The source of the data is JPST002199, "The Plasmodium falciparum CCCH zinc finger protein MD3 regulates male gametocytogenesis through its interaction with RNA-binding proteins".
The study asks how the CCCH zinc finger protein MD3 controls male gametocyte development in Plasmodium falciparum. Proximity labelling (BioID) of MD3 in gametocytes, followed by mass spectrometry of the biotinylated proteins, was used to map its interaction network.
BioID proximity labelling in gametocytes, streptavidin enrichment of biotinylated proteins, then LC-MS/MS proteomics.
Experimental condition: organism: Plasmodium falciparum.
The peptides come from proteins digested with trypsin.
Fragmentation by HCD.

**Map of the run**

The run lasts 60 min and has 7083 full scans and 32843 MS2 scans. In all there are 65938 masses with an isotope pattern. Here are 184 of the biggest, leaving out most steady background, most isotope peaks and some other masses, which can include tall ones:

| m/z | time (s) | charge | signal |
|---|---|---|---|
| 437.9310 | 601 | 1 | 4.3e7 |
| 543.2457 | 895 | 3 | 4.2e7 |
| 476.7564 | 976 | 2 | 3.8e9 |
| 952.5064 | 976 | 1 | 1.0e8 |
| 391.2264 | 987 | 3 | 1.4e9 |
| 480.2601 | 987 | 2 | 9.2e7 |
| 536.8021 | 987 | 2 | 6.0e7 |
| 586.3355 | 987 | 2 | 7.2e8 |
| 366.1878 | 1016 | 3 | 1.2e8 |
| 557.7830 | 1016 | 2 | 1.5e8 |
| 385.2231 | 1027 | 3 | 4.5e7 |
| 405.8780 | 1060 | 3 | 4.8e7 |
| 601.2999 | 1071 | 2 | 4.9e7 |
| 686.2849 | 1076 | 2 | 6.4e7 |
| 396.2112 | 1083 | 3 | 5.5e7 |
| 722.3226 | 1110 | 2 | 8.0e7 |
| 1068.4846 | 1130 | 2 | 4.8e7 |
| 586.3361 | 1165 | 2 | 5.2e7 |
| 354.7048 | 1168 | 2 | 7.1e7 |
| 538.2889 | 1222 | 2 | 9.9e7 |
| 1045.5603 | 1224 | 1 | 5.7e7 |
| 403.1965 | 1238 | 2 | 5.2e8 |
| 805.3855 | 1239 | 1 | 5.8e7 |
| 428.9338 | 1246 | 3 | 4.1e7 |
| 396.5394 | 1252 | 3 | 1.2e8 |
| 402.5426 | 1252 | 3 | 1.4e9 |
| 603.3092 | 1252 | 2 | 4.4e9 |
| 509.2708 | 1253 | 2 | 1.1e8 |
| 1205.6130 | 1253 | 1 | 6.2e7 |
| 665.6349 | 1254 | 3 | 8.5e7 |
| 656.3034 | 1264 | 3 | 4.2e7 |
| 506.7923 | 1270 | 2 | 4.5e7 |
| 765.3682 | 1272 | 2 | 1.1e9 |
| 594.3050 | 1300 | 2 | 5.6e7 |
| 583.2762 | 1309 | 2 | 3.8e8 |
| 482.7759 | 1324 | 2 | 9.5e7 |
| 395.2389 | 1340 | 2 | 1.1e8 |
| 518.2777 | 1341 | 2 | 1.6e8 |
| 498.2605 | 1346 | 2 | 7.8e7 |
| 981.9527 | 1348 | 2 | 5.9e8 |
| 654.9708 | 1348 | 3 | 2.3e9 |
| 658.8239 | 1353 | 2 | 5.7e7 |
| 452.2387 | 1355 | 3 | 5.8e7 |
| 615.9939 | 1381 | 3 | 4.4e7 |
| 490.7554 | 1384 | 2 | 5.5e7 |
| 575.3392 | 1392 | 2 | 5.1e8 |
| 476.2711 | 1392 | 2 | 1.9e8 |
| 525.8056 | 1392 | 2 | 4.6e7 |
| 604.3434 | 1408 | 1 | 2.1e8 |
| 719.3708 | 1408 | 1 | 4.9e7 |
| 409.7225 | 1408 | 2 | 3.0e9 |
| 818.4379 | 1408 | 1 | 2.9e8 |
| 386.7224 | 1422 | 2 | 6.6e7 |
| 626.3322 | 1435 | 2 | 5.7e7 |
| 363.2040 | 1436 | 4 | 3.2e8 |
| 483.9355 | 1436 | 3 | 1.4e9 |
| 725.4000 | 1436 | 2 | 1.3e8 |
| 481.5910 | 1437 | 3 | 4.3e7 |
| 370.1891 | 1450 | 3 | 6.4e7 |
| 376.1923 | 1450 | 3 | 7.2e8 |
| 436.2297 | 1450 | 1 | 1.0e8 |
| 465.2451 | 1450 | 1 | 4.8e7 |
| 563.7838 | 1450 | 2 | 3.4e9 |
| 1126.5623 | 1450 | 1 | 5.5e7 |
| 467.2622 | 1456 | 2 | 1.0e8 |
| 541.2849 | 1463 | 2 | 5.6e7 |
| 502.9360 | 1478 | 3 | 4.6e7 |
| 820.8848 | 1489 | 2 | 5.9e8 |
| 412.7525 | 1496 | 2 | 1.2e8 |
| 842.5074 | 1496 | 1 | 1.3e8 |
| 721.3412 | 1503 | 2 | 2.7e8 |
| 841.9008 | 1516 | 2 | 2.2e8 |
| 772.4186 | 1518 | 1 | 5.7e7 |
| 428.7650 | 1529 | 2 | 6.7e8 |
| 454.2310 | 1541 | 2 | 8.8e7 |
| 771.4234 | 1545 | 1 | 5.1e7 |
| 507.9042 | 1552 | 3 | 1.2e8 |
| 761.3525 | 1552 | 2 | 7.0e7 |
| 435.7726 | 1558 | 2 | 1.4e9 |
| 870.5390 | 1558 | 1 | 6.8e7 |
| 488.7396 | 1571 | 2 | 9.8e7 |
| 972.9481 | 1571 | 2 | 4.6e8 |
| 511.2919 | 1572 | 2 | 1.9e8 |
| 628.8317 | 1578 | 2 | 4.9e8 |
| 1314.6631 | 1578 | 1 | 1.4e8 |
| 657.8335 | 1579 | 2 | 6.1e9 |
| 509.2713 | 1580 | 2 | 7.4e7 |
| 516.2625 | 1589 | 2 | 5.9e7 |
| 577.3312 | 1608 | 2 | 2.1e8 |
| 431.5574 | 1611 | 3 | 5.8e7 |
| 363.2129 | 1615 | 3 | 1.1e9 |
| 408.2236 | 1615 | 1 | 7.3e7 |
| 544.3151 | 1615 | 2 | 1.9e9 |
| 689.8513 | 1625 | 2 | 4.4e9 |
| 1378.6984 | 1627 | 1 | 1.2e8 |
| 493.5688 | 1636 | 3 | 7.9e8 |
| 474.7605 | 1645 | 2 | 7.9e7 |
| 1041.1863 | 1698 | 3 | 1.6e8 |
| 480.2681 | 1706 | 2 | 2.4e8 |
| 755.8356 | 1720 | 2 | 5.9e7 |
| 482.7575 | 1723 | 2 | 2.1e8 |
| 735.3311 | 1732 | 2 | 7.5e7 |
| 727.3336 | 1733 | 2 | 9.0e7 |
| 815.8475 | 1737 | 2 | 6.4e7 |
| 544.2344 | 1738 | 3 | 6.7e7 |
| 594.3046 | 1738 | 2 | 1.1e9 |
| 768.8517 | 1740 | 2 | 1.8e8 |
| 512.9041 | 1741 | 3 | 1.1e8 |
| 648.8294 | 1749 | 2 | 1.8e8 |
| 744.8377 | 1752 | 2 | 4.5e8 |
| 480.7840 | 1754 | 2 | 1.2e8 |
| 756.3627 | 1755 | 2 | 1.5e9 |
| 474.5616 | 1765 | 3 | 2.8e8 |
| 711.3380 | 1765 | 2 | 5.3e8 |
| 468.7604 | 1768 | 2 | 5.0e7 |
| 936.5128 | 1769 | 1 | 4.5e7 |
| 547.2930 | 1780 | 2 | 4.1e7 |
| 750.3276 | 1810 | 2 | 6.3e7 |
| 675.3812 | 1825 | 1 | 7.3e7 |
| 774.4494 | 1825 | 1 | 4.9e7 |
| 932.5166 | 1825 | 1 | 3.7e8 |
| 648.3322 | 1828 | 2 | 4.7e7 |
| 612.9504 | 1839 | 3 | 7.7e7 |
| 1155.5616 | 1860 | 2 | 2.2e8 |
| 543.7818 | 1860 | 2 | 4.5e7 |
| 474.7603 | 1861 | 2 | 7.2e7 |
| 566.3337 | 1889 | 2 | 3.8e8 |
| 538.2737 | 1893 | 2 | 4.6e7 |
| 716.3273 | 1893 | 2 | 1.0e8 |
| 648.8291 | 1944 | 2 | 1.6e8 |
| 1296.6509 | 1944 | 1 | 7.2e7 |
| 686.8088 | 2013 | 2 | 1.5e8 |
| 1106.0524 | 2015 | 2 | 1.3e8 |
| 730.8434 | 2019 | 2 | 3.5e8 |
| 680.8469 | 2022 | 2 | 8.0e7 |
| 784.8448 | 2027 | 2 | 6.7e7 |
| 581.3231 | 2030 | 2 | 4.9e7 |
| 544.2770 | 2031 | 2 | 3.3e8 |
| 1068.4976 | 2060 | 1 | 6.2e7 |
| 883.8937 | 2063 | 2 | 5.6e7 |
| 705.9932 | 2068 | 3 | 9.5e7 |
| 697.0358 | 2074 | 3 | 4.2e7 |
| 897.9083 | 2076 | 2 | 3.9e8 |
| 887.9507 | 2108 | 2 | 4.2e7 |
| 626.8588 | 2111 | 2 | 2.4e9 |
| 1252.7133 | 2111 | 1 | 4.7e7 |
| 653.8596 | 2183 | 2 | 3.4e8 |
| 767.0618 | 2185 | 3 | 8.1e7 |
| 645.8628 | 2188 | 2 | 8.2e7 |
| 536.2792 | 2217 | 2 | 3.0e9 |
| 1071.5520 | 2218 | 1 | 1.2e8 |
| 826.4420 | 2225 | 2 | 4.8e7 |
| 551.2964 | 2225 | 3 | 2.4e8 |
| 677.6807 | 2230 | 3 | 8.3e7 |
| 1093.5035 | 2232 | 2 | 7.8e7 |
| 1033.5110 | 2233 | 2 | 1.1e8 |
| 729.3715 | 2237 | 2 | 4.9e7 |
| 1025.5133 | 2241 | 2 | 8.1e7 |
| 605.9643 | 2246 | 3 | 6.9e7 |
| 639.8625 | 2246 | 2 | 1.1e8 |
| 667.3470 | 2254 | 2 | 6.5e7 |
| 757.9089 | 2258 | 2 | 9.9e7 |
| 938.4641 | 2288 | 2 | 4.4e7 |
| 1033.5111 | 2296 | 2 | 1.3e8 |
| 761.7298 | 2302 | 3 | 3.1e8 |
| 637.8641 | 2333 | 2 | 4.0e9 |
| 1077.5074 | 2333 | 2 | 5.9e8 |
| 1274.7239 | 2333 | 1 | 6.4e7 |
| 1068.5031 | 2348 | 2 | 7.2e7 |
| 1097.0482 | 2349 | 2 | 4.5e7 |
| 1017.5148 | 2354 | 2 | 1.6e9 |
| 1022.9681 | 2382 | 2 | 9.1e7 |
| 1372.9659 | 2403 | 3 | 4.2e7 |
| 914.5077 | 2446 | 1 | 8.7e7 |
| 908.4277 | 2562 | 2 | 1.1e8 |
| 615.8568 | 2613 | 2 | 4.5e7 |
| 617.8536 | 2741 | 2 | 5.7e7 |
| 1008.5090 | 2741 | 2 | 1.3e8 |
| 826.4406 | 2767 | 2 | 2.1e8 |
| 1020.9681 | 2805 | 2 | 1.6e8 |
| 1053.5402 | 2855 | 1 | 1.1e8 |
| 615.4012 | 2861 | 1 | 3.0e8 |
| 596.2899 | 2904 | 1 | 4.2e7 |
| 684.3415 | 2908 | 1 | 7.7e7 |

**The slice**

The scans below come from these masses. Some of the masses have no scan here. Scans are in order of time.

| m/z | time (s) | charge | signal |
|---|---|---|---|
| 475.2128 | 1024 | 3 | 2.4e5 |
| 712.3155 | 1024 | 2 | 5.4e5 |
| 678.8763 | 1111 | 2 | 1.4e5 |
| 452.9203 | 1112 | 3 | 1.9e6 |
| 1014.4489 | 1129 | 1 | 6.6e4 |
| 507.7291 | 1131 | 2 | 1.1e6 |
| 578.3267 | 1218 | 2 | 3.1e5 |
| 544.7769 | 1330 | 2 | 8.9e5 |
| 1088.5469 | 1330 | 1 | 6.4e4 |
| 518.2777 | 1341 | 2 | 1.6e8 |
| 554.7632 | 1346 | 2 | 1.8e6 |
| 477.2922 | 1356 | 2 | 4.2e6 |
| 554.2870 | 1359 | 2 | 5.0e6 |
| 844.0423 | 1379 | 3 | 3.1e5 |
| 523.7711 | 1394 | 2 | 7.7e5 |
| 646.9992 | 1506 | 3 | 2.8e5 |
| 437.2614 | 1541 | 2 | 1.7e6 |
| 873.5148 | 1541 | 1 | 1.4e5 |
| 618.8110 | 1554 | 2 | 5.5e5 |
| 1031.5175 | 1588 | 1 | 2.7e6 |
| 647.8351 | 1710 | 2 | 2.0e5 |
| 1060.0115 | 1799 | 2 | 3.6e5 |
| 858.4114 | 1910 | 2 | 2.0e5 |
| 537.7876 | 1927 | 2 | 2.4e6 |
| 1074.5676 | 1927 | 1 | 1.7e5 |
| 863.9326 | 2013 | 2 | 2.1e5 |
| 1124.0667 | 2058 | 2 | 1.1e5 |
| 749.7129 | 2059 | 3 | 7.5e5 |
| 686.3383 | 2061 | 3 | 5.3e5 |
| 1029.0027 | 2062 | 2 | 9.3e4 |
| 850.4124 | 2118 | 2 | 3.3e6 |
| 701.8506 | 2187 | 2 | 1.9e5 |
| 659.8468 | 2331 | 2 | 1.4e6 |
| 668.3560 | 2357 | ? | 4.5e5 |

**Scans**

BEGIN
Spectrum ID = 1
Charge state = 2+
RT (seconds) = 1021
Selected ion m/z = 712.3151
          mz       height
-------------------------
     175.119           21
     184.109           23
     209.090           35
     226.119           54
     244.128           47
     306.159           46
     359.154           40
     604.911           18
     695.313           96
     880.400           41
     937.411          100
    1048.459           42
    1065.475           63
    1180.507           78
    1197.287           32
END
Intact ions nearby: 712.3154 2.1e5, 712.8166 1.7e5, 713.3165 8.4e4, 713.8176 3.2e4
Top hit: DKDQGGQPYEMR (almost certain)
Peak assignments: 175.119 y1, 226.119 b2-H2O, 244.128 b2, 306.159 y2, 359.154 b3, 695.313 y5, 880.400 y7, 937.411 y8, 1048.459 y9-NH3, 1065.475 y9, 1180.507 y10

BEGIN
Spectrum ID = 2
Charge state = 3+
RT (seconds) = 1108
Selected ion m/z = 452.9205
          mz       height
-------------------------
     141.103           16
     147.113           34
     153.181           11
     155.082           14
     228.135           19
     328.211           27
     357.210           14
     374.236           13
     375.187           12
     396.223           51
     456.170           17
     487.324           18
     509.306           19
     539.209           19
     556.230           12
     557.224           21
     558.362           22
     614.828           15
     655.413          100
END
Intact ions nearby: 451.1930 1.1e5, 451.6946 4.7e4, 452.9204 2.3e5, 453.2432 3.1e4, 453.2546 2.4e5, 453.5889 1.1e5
Top hit: KDDNTKPALNIK (almost certain)
Peak assignments: 147.113 y1, 228.135 internal LN, 328.211 y6++, 357.210 y3-NH3, 374.236 y3, 396.223 internal PALN, 456.170 b4-NH3, 487.324 y4, 509.306 internal PALNI, 556.230 b5-H2O, 557.224 b5-NH3, 558.362 y5, 614.828 y11++, 655.413 y6

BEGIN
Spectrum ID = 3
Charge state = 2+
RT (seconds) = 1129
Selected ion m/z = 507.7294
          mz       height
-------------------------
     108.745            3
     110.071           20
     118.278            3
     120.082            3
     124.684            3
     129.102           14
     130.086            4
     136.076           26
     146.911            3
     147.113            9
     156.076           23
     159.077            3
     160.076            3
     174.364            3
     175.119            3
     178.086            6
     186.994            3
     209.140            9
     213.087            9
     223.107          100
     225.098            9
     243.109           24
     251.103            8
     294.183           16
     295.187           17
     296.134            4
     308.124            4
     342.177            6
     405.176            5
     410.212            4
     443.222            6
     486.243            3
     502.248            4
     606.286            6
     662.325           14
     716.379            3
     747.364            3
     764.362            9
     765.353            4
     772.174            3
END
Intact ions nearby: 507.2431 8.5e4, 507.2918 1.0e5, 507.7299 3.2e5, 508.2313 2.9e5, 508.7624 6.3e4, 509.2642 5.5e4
Top hit: SYGTYTVSH (almost certain)
Peak assignments: 110.071 H immonium, 136.076 Y immonium, 156.076 y1, 159.077 internal GT, 223.107 a2, 225.098 y2-H2O, 243.109 y2, 251.103 b2, 308.124 b3, 342.177 y3, 443.222 y4, 606.286 y5, 764.362 y7

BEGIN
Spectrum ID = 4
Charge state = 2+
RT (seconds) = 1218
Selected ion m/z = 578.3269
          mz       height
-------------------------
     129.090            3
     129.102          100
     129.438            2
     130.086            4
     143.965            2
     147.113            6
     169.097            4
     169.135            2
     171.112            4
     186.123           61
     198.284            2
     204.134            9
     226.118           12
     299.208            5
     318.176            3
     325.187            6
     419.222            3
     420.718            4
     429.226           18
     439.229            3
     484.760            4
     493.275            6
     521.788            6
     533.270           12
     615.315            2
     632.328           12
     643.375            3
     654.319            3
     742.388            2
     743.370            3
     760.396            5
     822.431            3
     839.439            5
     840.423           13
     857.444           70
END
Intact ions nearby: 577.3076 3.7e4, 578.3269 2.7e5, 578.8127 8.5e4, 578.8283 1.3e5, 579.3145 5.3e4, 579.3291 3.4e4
Top hit: IGKPQVNTNGK (almost certain)
Peak assignments: 129.102 y1-H2O, 130.086 y1-NH3, 147.113 y1, 171.112 b2, 186.123 y2-H2O, 204.134 y2, 226.118 internal PQ, 299.208 b3, 318.176 y3, 325.187 internal PQV, 419.222 y4, 420.718 y8-NH3++, 429.226 y8++, 439.229 internal PQVN, 484.760 y9-NH3++, 493.275 y9++, 521.788 y10++, 533.270 y5, 615.315 y6-NH3, 632.328 y6, 654.319 internal PQVNTN, 742.388 y7-H2O, 743.370 y7-NH3, 760.396 y7, 839.439 y8-H2O, 840.423 y8-NH3, 857.444 y8

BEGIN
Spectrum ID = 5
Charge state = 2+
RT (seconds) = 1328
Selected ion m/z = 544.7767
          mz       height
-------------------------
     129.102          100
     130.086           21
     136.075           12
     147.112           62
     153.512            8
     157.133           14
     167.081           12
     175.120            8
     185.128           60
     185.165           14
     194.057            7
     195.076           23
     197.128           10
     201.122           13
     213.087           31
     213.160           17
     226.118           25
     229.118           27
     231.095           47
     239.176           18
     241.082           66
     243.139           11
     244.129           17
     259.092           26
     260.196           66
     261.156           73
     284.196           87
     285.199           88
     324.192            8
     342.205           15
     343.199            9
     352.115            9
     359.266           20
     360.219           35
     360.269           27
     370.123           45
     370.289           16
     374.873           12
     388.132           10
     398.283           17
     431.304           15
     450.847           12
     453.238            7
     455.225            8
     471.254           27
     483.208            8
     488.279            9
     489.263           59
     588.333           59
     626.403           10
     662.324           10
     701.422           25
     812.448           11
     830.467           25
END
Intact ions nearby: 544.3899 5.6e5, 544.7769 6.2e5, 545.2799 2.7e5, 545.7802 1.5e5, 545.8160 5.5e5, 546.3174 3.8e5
Top hit: EEELVEVNK (almost certain)
Peak assignments: 129.102 y1-H2O, 130.086 y1-NH3, 147.112 y1, 185.165 internal LV-CO, 201.122 internal VE-CO, 213.160 internal LV, 229.118 internal VE, 231.095 a2, 241.082 b2-H2O, 244.129 y2-NH3, 259.092 b2, 261.156 y2, 342.205 y6-H2O++, 343.199 y3-NH3, 360.219 y3, 370.123 b3-H2O, 388.132 b3, 471.254 y4-H2O, 483.208 b4-H2O, 489.263 y4, 588.333 y5, 701.422 y6, 812.448 y7-H2O, 830.467 y7

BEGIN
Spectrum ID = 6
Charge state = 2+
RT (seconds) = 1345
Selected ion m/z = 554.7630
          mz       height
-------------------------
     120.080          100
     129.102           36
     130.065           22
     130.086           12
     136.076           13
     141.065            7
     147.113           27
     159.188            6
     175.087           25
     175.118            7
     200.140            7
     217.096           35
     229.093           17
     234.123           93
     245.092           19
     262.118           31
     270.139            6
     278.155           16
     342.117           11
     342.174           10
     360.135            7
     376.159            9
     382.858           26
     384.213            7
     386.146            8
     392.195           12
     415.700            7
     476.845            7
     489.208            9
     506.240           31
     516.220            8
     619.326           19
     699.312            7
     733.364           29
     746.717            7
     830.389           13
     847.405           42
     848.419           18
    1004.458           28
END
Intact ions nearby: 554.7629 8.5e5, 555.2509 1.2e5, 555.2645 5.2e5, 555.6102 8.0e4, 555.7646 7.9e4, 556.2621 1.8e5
Top hit: NFNNLNNMK (almost certain)
Peak assignments: 120.080 F immonium, 129.102 y1-H2O, 130.086 y1-NH3, 147.113 y1, 229.093 internal NN, 234.123 a2, 245.092 b2-NH3, 262.118 b2, 278.155 y2, 342.174 internal NNL, 360.135 internal NNM, 376.159 b3, 392.195 y3, 415.700 y7-NH3++, 489.208 y4-NH3, 506.240 y4, 619.326 y5, 699.312 b6-H2O, 733.364 y6, 830.389 y7-NH3, 847.405 y7

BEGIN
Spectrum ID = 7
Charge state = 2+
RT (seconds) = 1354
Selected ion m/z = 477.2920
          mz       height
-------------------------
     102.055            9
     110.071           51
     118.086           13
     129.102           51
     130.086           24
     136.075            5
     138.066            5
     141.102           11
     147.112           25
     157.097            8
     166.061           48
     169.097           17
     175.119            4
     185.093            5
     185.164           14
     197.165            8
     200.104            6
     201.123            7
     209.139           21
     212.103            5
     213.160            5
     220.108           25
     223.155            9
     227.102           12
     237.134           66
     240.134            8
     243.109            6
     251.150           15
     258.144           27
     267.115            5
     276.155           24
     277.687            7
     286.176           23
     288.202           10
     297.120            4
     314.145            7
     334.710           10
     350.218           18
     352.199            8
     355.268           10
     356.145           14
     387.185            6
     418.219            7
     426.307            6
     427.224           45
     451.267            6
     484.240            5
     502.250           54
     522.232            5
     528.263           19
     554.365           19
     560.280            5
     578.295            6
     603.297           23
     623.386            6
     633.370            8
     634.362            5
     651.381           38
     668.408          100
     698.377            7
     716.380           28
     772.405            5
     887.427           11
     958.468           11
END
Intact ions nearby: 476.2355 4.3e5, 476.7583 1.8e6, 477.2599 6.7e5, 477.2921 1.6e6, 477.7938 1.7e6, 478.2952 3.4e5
Top hit: KIIAQNPAV (almost certain)
Peak assignments: 118.086 y1, 277.687 b5++, 286.176 y3, 314.145 internal AQN, 334.710 b6++, 355.268 b3, 426.307 b4, 554.365 b5, 651.381 b6-NH3, 668.408 b6
Likely co-fragmented peptide: VHLTPEEK/2 at m/z 476.76, with 147.112 y1, 237.134 b2, 276.155 y2, 350.218 b3, 451.267 b4, 502.250 y4, 603.297 y5, 716.380 y6

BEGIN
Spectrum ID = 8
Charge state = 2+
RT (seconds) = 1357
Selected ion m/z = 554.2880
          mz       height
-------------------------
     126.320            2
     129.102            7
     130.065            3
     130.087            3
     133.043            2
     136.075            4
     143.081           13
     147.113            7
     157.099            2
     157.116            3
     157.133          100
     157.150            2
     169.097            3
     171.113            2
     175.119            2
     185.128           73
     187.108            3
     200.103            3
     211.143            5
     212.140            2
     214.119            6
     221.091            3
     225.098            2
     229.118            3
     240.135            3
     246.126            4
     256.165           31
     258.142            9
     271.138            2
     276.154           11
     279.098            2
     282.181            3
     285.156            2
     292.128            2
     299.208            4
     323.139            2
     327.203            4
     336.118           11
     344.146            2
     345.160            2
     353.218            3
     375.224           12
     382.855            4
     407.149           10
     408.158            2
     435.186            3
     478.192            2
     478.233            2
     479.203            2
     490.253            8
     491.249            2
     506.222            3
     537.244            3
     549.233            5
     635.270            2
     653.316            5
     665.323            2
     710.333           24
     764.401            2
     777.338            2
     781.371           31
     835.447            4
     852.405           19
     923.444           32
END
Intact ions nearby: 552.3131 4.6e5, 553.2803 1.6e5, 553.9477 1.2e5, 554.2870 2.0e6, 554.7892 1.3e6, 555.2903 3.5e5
Top hit: ALAAAGYDVEK (almost certain)
Peak assignments: 129.102 y1-H2O, 130.087 y1-NH3, 136.075 Y immonium, 143.081 internal AA, 147.113 y1, 157.133 a2, 185.128 b2, 200.103 internal AAG, 214.119 internal AAA, 221.091 internal GY, 229.118 internal VE, 256.165 b3, 258.142 y2-H2O, 271.138 internal AAAG, 276.154 y2, 279.098 internal YD, 292.128 internal AGY, 299.208 a4, 327.203 b4, 336.118 internal GYD, 344.146 internal DVE, 375.224 y3, 435.186 internal GYDV, 490.253 y4, 653.316 y5, 710.333 y6, 781.371 y7, 852.405 y8, 923.444 y9

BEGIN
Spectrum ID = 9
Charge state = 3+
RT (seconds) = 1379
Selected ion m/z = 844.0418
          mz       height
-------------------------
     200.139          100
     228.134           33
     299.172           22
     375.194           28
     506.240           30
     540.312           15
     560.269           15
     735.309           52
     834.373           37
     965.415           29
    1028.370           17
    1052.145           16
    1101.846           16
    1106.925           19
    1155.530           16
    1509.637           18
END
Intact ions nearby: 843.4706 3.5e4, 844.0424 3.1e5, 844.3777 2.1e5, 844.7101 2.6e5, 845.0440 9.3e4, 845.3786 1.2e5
Top hit: NLANLNHSGNTNSNNMVNDMNNK (highly likely)
Peak assignments: 200.139 a2, 228.134 b2, 299.172 b3, 375.194 y3, 506.240 y4, 560.269 b11-NH3++, 735.309 y6, 834.373 y7, 965.415 y8

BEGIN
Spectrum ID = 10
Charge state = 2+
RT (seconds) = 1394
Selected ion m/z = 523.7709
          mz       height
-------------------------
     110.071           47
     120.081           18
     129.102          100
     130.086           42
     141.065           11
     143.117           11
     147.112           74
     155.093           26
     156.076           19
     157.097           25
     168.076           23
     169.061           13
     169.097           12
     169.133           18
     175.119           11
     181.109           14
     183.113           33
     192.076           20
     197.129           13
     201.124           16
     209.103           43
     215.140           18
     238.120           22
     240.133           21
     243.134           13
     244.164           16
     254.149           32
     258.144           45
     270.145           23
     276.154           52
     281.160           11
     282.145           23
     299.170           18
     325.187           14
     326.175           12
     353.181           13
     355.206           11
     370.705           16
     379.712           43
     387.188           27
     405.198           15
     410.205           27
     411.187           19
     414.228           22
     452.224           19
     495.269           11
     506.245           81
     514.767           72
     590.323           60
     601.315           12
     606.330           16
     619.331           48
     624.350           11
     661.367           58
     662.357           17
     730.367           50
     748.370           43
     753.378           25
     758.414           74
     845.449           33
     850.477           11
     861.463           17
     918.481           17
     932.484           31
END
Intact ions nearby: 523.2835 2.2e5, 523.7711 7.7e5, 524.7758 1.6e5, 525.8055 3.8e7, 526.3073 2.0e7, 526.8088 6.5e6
Top hit: QGLELTEEK (almost certain)
Peak assignments: 129.102 y1-H2O, 130.086 y1-NH3, 147.112 y1, 168.076 b2-H2O, 169.061 b2-NH3, 197.129 internal LT-H2O, 215.140 internal LT, 243.134 internal LE, 258.144 y2-H2O, 276.154 y2, 281.160 b3-H2O, 282.145 b3-NH3, 299.170 b3, 387.188 y3-H2O, 405.198 y3, 410.205 b4-H2O, 411.187 b4-NH3, 506.245 y4, 514.767 prec-H2O++, 601.315 y5-H2O, 619.331 y5, 730.367 y6-H2O, 748.370 y6, 753.378 b7-H2O, 861.463 y7, 918.481 y8

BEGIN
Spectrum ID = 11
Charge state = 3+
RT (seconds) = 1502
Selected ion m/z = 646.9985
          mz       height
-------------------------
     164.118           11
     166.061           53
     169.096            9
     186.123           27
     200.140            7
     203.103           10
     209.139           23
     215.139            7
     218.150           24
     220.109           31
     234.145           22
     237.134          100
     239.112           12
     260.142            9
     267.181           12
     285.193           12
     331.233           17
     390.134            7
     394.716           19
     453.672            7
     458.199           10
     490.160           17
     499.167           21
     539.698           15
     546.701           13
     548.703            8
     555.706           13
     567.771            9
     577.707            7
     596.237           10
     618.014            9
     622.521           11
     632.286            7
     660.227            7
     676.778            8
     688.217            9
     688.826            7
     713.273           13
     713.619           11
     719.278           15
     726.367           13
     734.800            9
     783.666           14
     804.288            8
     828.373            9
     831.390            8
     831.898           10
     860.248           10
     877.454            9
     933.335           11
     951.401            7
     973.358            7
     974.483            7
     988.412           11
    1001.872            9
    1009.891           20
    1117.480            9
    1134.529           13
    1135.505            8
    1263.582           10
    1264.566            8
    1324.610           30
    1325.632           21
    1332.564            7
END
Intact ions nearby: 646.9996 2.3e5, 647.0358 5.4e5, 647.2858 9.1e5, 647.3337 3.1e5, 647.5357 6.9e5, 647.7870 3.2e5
Top hit: GKVAMKPSEEGVSEYLSK (highly likely)
Peak assignments: 169.096 b2-NH3, 186.123 b2, 234.145 y2, 267.181 b3-H2O, 285.193 b3, 726.367 y6, 877.454 y16++, 1324.610 y12

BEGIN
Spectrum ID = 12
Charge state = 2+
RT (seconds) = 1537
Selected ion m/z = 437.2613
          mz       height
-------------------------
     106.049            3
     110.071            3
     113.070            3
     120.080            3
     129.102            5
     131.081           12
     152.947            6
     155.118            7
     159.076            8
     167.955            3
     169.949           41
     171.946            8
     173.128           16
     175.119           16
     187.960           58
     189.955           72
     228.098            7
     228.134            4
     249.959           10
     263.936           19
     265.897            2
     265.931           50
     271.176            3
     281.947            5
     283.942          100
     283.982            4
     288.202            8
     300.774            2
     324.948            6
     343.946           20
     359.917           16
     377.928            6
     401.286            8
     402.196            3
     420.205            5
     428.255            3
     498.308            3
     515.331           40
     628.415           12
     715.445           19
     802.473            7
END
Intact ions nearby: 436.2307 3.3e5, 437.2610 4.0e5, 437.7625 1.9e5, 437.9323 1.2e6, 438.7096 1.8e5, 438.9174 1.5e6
Top hit: ASSINIIR (almost certain)
Peak assignments: 131.081 a2, 159.076 b2, 175.119 y1, 228.098 b3-H2O, 271.176 y2-NH3, 288.202 y2, 401.286 y3, 402.196 internal SSIN, 428.255 prec-H2O++, 515.331 y4, 628.415 y5, 715.445 y6, 802.473 y7

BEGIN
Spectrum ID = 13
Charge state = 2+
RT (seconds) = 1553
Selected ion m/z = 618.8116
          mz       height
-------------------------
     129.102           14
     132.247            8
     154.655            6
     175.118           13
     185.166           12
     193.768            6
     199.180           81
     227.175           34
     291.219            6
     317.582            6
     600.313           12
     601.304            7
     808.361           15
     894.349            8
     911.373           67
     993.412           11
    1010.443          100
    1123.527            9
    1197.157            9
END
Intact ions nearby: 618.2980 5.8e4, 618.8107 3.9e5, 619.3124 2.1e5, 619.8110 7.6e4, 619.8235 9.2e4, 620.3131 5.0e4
Top hit: IIVCNNNFSGR (almost certain)
Peak assignments: 175.118 y1, 199.180 a2, 227.175 b2, 808.361 y7, 894.349 y8-NH3, 911.373 y8, 993.412 y9-NH3, 1010.443 y9, 1123.527 y10

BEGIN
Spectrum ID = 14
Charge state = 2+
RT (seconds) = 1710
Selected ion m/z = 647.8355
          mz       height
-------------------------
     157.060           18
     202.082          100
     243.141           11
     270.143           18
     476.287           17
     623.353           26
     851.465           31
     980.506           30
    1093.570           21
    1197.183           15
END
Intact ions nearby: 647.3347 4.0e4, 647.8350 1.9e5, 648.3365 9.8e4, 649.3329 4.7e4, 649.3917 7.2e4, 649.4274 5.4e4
Top hit: SNIEDIFSNKK (almost certain)
Peak assignments: 202.082 b2, 476.287 y4, 623.353 y5, 851.465 y7, 980.506 y8

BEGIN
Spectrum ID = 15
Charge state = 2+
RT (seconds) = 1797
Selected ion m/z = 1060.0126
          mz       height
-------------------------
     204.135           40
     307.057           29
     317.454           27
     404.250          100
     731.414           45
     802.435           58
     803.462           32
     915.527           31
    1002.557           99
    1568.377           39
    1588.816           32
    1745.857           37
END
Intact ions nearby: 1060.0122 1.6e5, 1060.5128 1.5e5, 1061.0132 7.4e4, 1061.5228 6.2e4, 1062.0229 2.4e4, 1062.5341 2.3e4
Top hit: VSENTEDNDISLANNVSLGK (highly likely)
Peak assignments: 204.135 y2, 404.250 y4, 802.435 y8, 915.527 y9, 1002.557 y10

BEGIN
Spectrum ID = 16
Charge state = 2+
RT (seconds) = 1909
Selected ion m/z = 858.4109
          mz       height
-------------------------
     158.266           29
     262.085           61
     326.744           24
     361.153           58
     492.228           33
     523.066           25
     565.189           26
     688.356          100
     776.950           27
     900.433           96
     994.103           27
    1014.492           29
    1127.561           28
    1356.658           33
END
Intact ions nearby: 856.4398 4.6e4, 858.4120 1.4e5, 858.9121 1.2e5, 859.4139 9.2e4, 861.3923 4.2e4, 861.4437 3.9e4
Top hit: M[Oxidation]NVDLLNPDPVEESK (almost certain)
Peak assignments: 262.085 b2, 361.153 b3, 492.228 y4, 688.356 y6, 900.433 y8, 1014.492 y9, 1127.561 y10

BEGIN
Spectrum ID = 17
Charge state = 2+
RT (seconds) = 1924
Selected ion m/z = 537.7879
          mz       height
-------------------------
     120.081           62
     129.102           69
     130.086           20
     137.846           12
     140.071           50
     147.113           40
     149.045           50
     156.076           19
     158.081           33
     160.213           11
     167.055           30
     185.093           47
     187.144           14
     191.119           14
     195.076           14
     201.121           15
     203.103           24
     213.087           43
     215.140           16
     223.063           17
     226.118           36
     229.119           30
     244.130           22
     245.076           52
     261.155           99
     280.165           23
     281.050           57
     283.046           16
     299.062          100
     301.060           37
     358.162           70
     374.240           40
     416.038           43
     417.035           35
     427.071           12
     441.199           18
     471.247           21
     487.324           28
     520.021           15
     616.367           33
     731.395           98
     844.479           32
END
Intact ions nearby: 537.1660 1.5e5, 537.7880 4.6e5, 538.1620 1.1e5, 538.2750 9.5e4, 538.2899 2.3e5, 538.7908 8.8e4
Top hit: ETLDELLNK (almost certain)
Peak assignments: 129.102 y1-H2O, 130.086 y1-NH3, 147.113 y1, 203.103 a2, 213.087 b2-H2O, 244.130 y2-NH3, 261.155 y2, 358.162 internal LDE, 374.240 y3, 441.199 b4-H2O, 471.247 internal LDEL, 487.324 y4, 616.367 y5, 731.395 y6, 844.479 y7

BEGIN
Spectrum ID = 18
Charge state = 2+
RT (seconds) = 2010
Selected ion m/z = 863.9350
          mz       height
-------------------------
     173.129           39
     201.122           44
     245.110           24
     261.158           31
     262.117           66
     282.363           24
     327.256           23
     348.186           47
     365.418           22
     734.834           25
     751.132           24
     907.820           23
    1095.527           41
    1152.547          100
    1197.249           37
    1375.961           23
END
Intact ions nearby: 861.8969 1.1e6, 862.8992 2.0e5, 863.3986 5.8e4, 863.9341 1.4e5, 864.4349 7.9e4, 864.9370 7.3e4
Top hit: SIFNLGGSSGTSTGLSGGK (highly likely)
Peak assignments: 173.129 a2, 201.122 b2, 261.158 y3, 262.117 internal FN, 348.186 b3, 1095.527 y13, 1152.547 y14

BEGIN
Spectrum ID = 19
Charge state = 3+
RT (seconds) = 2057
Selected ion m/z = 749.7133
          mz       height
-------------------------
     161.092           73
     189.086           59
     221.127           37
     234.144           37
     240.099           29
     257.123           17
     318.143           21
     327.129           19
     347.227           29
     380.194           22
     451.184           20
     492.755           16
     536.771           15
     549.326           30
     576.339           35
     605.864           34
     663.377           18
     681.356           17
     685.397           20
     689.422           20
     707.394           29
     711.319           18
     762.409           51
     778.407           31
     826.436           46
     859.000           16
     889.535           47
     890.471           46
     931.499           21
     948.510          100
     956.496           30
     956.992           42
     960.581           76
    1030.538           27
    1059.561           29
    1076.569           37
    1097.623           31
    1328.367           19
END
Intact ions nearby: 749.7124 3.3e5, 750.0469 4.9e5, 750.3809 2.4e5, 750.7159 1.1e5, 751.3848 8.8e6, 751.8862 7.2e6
Top hit: STFDQQQSDLHASLLTQLSK (almost certain)
Peak assignments: 161.092 a2, 189.086 b2, 234.144 y2, 257.123 internal QQ, 318.143 b3-H2O, 347.227 y3, 451.184 b4, 549.326 y10++, 576.339 y5, 605.864 y11++, 663.377 y12++, 689.422 y6, 762.409 y14-NH3++, 826.436 y15-NH3++, 889.535 y8, 890.471 y16-NH3++, 956.496 y17++, 956.992 y17++ isotope, 960.581 y9, 1097.623 y10

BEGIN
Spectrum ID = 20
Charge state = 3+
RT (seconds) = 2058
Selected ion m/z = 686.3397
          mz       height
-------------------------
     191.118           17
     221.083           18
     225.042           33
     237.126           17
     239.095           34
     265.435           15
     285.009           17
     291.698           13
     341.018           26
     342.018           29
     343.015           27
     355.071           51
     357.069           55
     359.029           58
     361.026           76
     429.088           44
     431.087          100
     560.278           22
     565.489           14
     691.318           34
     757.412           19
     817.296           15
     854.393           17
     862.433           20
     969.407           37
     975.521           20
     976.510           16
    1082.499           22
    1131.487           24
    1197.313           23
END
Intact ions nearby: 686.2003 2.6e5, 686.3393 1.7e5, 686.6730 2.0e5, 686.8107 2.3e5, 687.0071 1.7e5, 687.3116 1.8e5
Top hit: AFKPTTESLIDYMNNANK (highly likely)
Peak assignments: 191.118 a2, 560.278 y5, 691.318 y6, 854.393 y7, 862.433 b8, 969.407 y8, 975.521 b9, 1082.499 y9

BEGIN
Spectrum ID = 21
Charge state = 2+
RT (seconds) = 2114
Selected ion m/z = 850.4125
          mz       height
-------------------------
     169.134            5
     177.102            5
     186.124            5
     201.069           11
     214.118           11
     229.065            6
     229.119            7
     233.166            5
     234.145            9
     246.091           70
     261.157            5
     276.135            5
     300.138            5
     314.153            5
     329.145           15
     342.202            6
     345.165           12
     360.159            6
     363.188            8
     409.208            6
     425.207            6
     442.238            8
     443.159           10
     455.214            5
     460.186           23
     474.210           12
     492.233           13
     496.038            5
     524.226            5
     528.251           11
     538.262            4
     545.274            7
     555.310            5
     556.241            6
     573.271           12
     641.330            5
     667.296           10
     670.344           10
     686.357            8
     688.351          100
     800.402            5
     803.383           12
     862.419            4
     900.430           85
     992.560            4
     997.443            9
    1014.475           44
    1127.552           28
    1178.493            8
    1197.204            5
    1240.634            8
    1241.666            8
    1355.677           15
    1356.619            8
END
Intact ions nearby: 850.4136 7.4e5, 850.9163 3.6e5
Relative to scan 16, the neutral mass is about 16.00 Da lighter. Shared peaks include scan 16's y4, y6, y8, y9 and y10. Moved by the same mass: that scan's b2 to 246.091, b3 to 345.165.
Top hit: MNVDLLNPDPVEESK (almost certain)
Peak assignments: 186.124 internal NV-CO, 214.118 internal NV, 229.065 b2-NH3, 229.119 internal DL, 234.145 y2, 246.091 b2, 329.145 internal NVD, 342.202 internal DLL, 345.165 b3, 363.188 y3, 409.208 internal PDPV, 443.159 b4-NH3, 455.214 internal PVEE, 460.186 b4, 492.233 y4, 545.274 a5, 556.241 b5-NH3, 573.271 b5, 667.296 internal PDPVEE, 670.344 y6-H2O, 686.357 b6, 688.351 y6, 800.402 b7, 803.383 y7, 900.430 y8, 997.443 y9-NH3, 1014.475 y9, 1127.552 y10, 1240.634 y11, 1355.677 y12

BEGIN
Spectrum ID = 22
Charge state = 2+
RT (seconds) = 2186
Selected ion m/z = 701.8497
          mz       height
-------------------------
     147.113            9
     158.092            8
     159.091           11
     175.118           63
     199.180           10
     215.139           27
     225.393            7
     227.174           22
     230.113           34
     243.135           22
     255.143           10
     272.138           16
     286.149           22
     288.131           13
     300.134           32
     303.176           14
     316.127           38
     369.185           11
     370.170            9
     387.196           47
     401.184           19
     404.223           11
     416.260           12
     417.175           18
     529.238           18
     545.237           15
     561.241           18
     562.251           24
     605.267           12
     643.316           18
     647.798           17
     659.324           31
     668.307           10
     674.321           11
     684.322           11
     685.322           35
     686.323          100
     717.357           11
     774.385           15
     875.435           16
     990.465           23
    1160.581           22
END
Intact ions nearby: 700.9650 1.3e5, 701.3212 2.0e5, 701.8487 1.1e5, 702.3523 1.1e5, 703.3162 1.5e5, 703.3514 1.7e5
Top hit: LEGLDTGWDALGR (almost certain)
Peak assignments: 158.092 y1-NH3, 159.091 W immonium, 175.118 y1, 215.139 a2, 243.135 b2, 416.260 y4, 686.323 b7, 717.357 y6, 774.385 y7, 875.435 y8, 990.465 y9, 1160.581 y11

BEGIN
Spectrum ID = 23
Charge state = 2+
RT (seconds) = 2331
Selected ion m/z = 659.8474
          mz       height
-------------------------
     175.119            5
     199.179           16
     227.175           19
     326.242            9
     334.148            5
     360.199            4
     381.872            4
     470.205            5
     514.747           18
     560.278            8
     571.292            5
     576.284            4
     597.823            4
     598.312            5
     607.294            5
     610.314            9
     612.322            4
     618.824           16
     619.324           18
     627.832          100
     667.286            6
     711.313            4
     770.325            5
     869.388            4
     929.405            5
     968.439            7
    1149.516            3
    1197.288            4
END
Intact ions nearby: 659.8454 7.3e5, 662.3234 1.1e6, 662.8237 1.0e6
Top hit: no confident match

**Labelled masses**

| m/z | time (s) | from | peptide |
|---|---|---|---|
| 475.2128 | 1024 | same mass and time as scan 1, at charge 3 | DKDQGGQPYEMR |
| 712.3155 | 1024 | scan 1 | DKDQGGQPYEMR |
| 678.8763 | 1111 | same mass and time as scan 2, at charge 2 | KDDNTKPALNIK |
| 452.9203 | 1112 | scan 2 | KDDNTKPALNIK |
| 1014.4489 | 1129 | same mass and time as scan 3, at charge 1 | SYGTYTVSH |
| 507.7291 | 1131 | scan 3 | SYGTYTVSH |
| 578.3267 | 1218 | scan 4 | IGKPQVNTNGK |
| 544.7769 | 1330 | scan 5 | EEELVEVNK |
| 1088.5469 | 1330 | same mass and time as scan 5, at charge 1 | EEELVEVNK |
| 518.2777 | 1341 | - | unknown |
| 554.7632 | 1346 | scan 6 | NFNNLNNMK |
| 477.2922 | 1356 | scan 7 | KIIAQNPAV |
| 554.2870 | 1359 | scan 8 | ALAAAGYDVEK |
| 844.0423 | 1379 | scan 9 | NLANLNHSGNTNSNNMVNDMNNK |
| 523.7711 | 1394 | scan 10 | QGLELTEEK |
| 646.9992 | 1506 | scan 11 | GKVAMKPSEEGVSEYLSK |
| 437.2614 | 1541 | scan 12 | ASSINIIR |
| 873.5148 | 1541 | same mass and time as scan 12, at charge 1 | ASSINIIR |
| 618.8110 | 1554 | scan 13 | IIVCNNNFSGR |
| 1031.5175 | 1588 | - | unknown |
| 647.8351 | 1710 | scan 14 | SNIEDIFSNKK |
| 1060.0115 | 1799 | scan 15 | VSENTEDNDISLANNVSLGK |
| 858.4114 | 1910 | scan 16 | M[Oxidation]NVDLLNPDPVEESK |
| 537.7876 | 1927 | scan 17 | ETLDELLNK |
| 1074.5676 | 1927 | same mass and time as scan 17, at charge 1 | ETLDELLNK |
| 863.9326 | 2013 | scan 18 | SIFNLGGSSGTSTGLSGGK |
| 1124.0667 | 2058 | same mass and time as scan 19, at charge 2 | STFDQQQSDLHASLLTQLSK |
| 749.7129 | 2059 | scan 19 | STFDQQQSDLHASLLTQLSK |
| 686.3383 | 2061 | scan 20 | AFKPTTESLIDYMNNANK |
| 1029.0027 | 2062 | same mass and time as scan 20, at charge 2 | AFKPTTESLIDYMNNANK |
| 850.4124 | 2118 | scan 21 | MNVDLLNPDPVEESK |
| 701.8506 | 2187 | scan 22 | LEGLDTGWDALGR |
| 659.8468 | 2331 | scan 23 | unknown |
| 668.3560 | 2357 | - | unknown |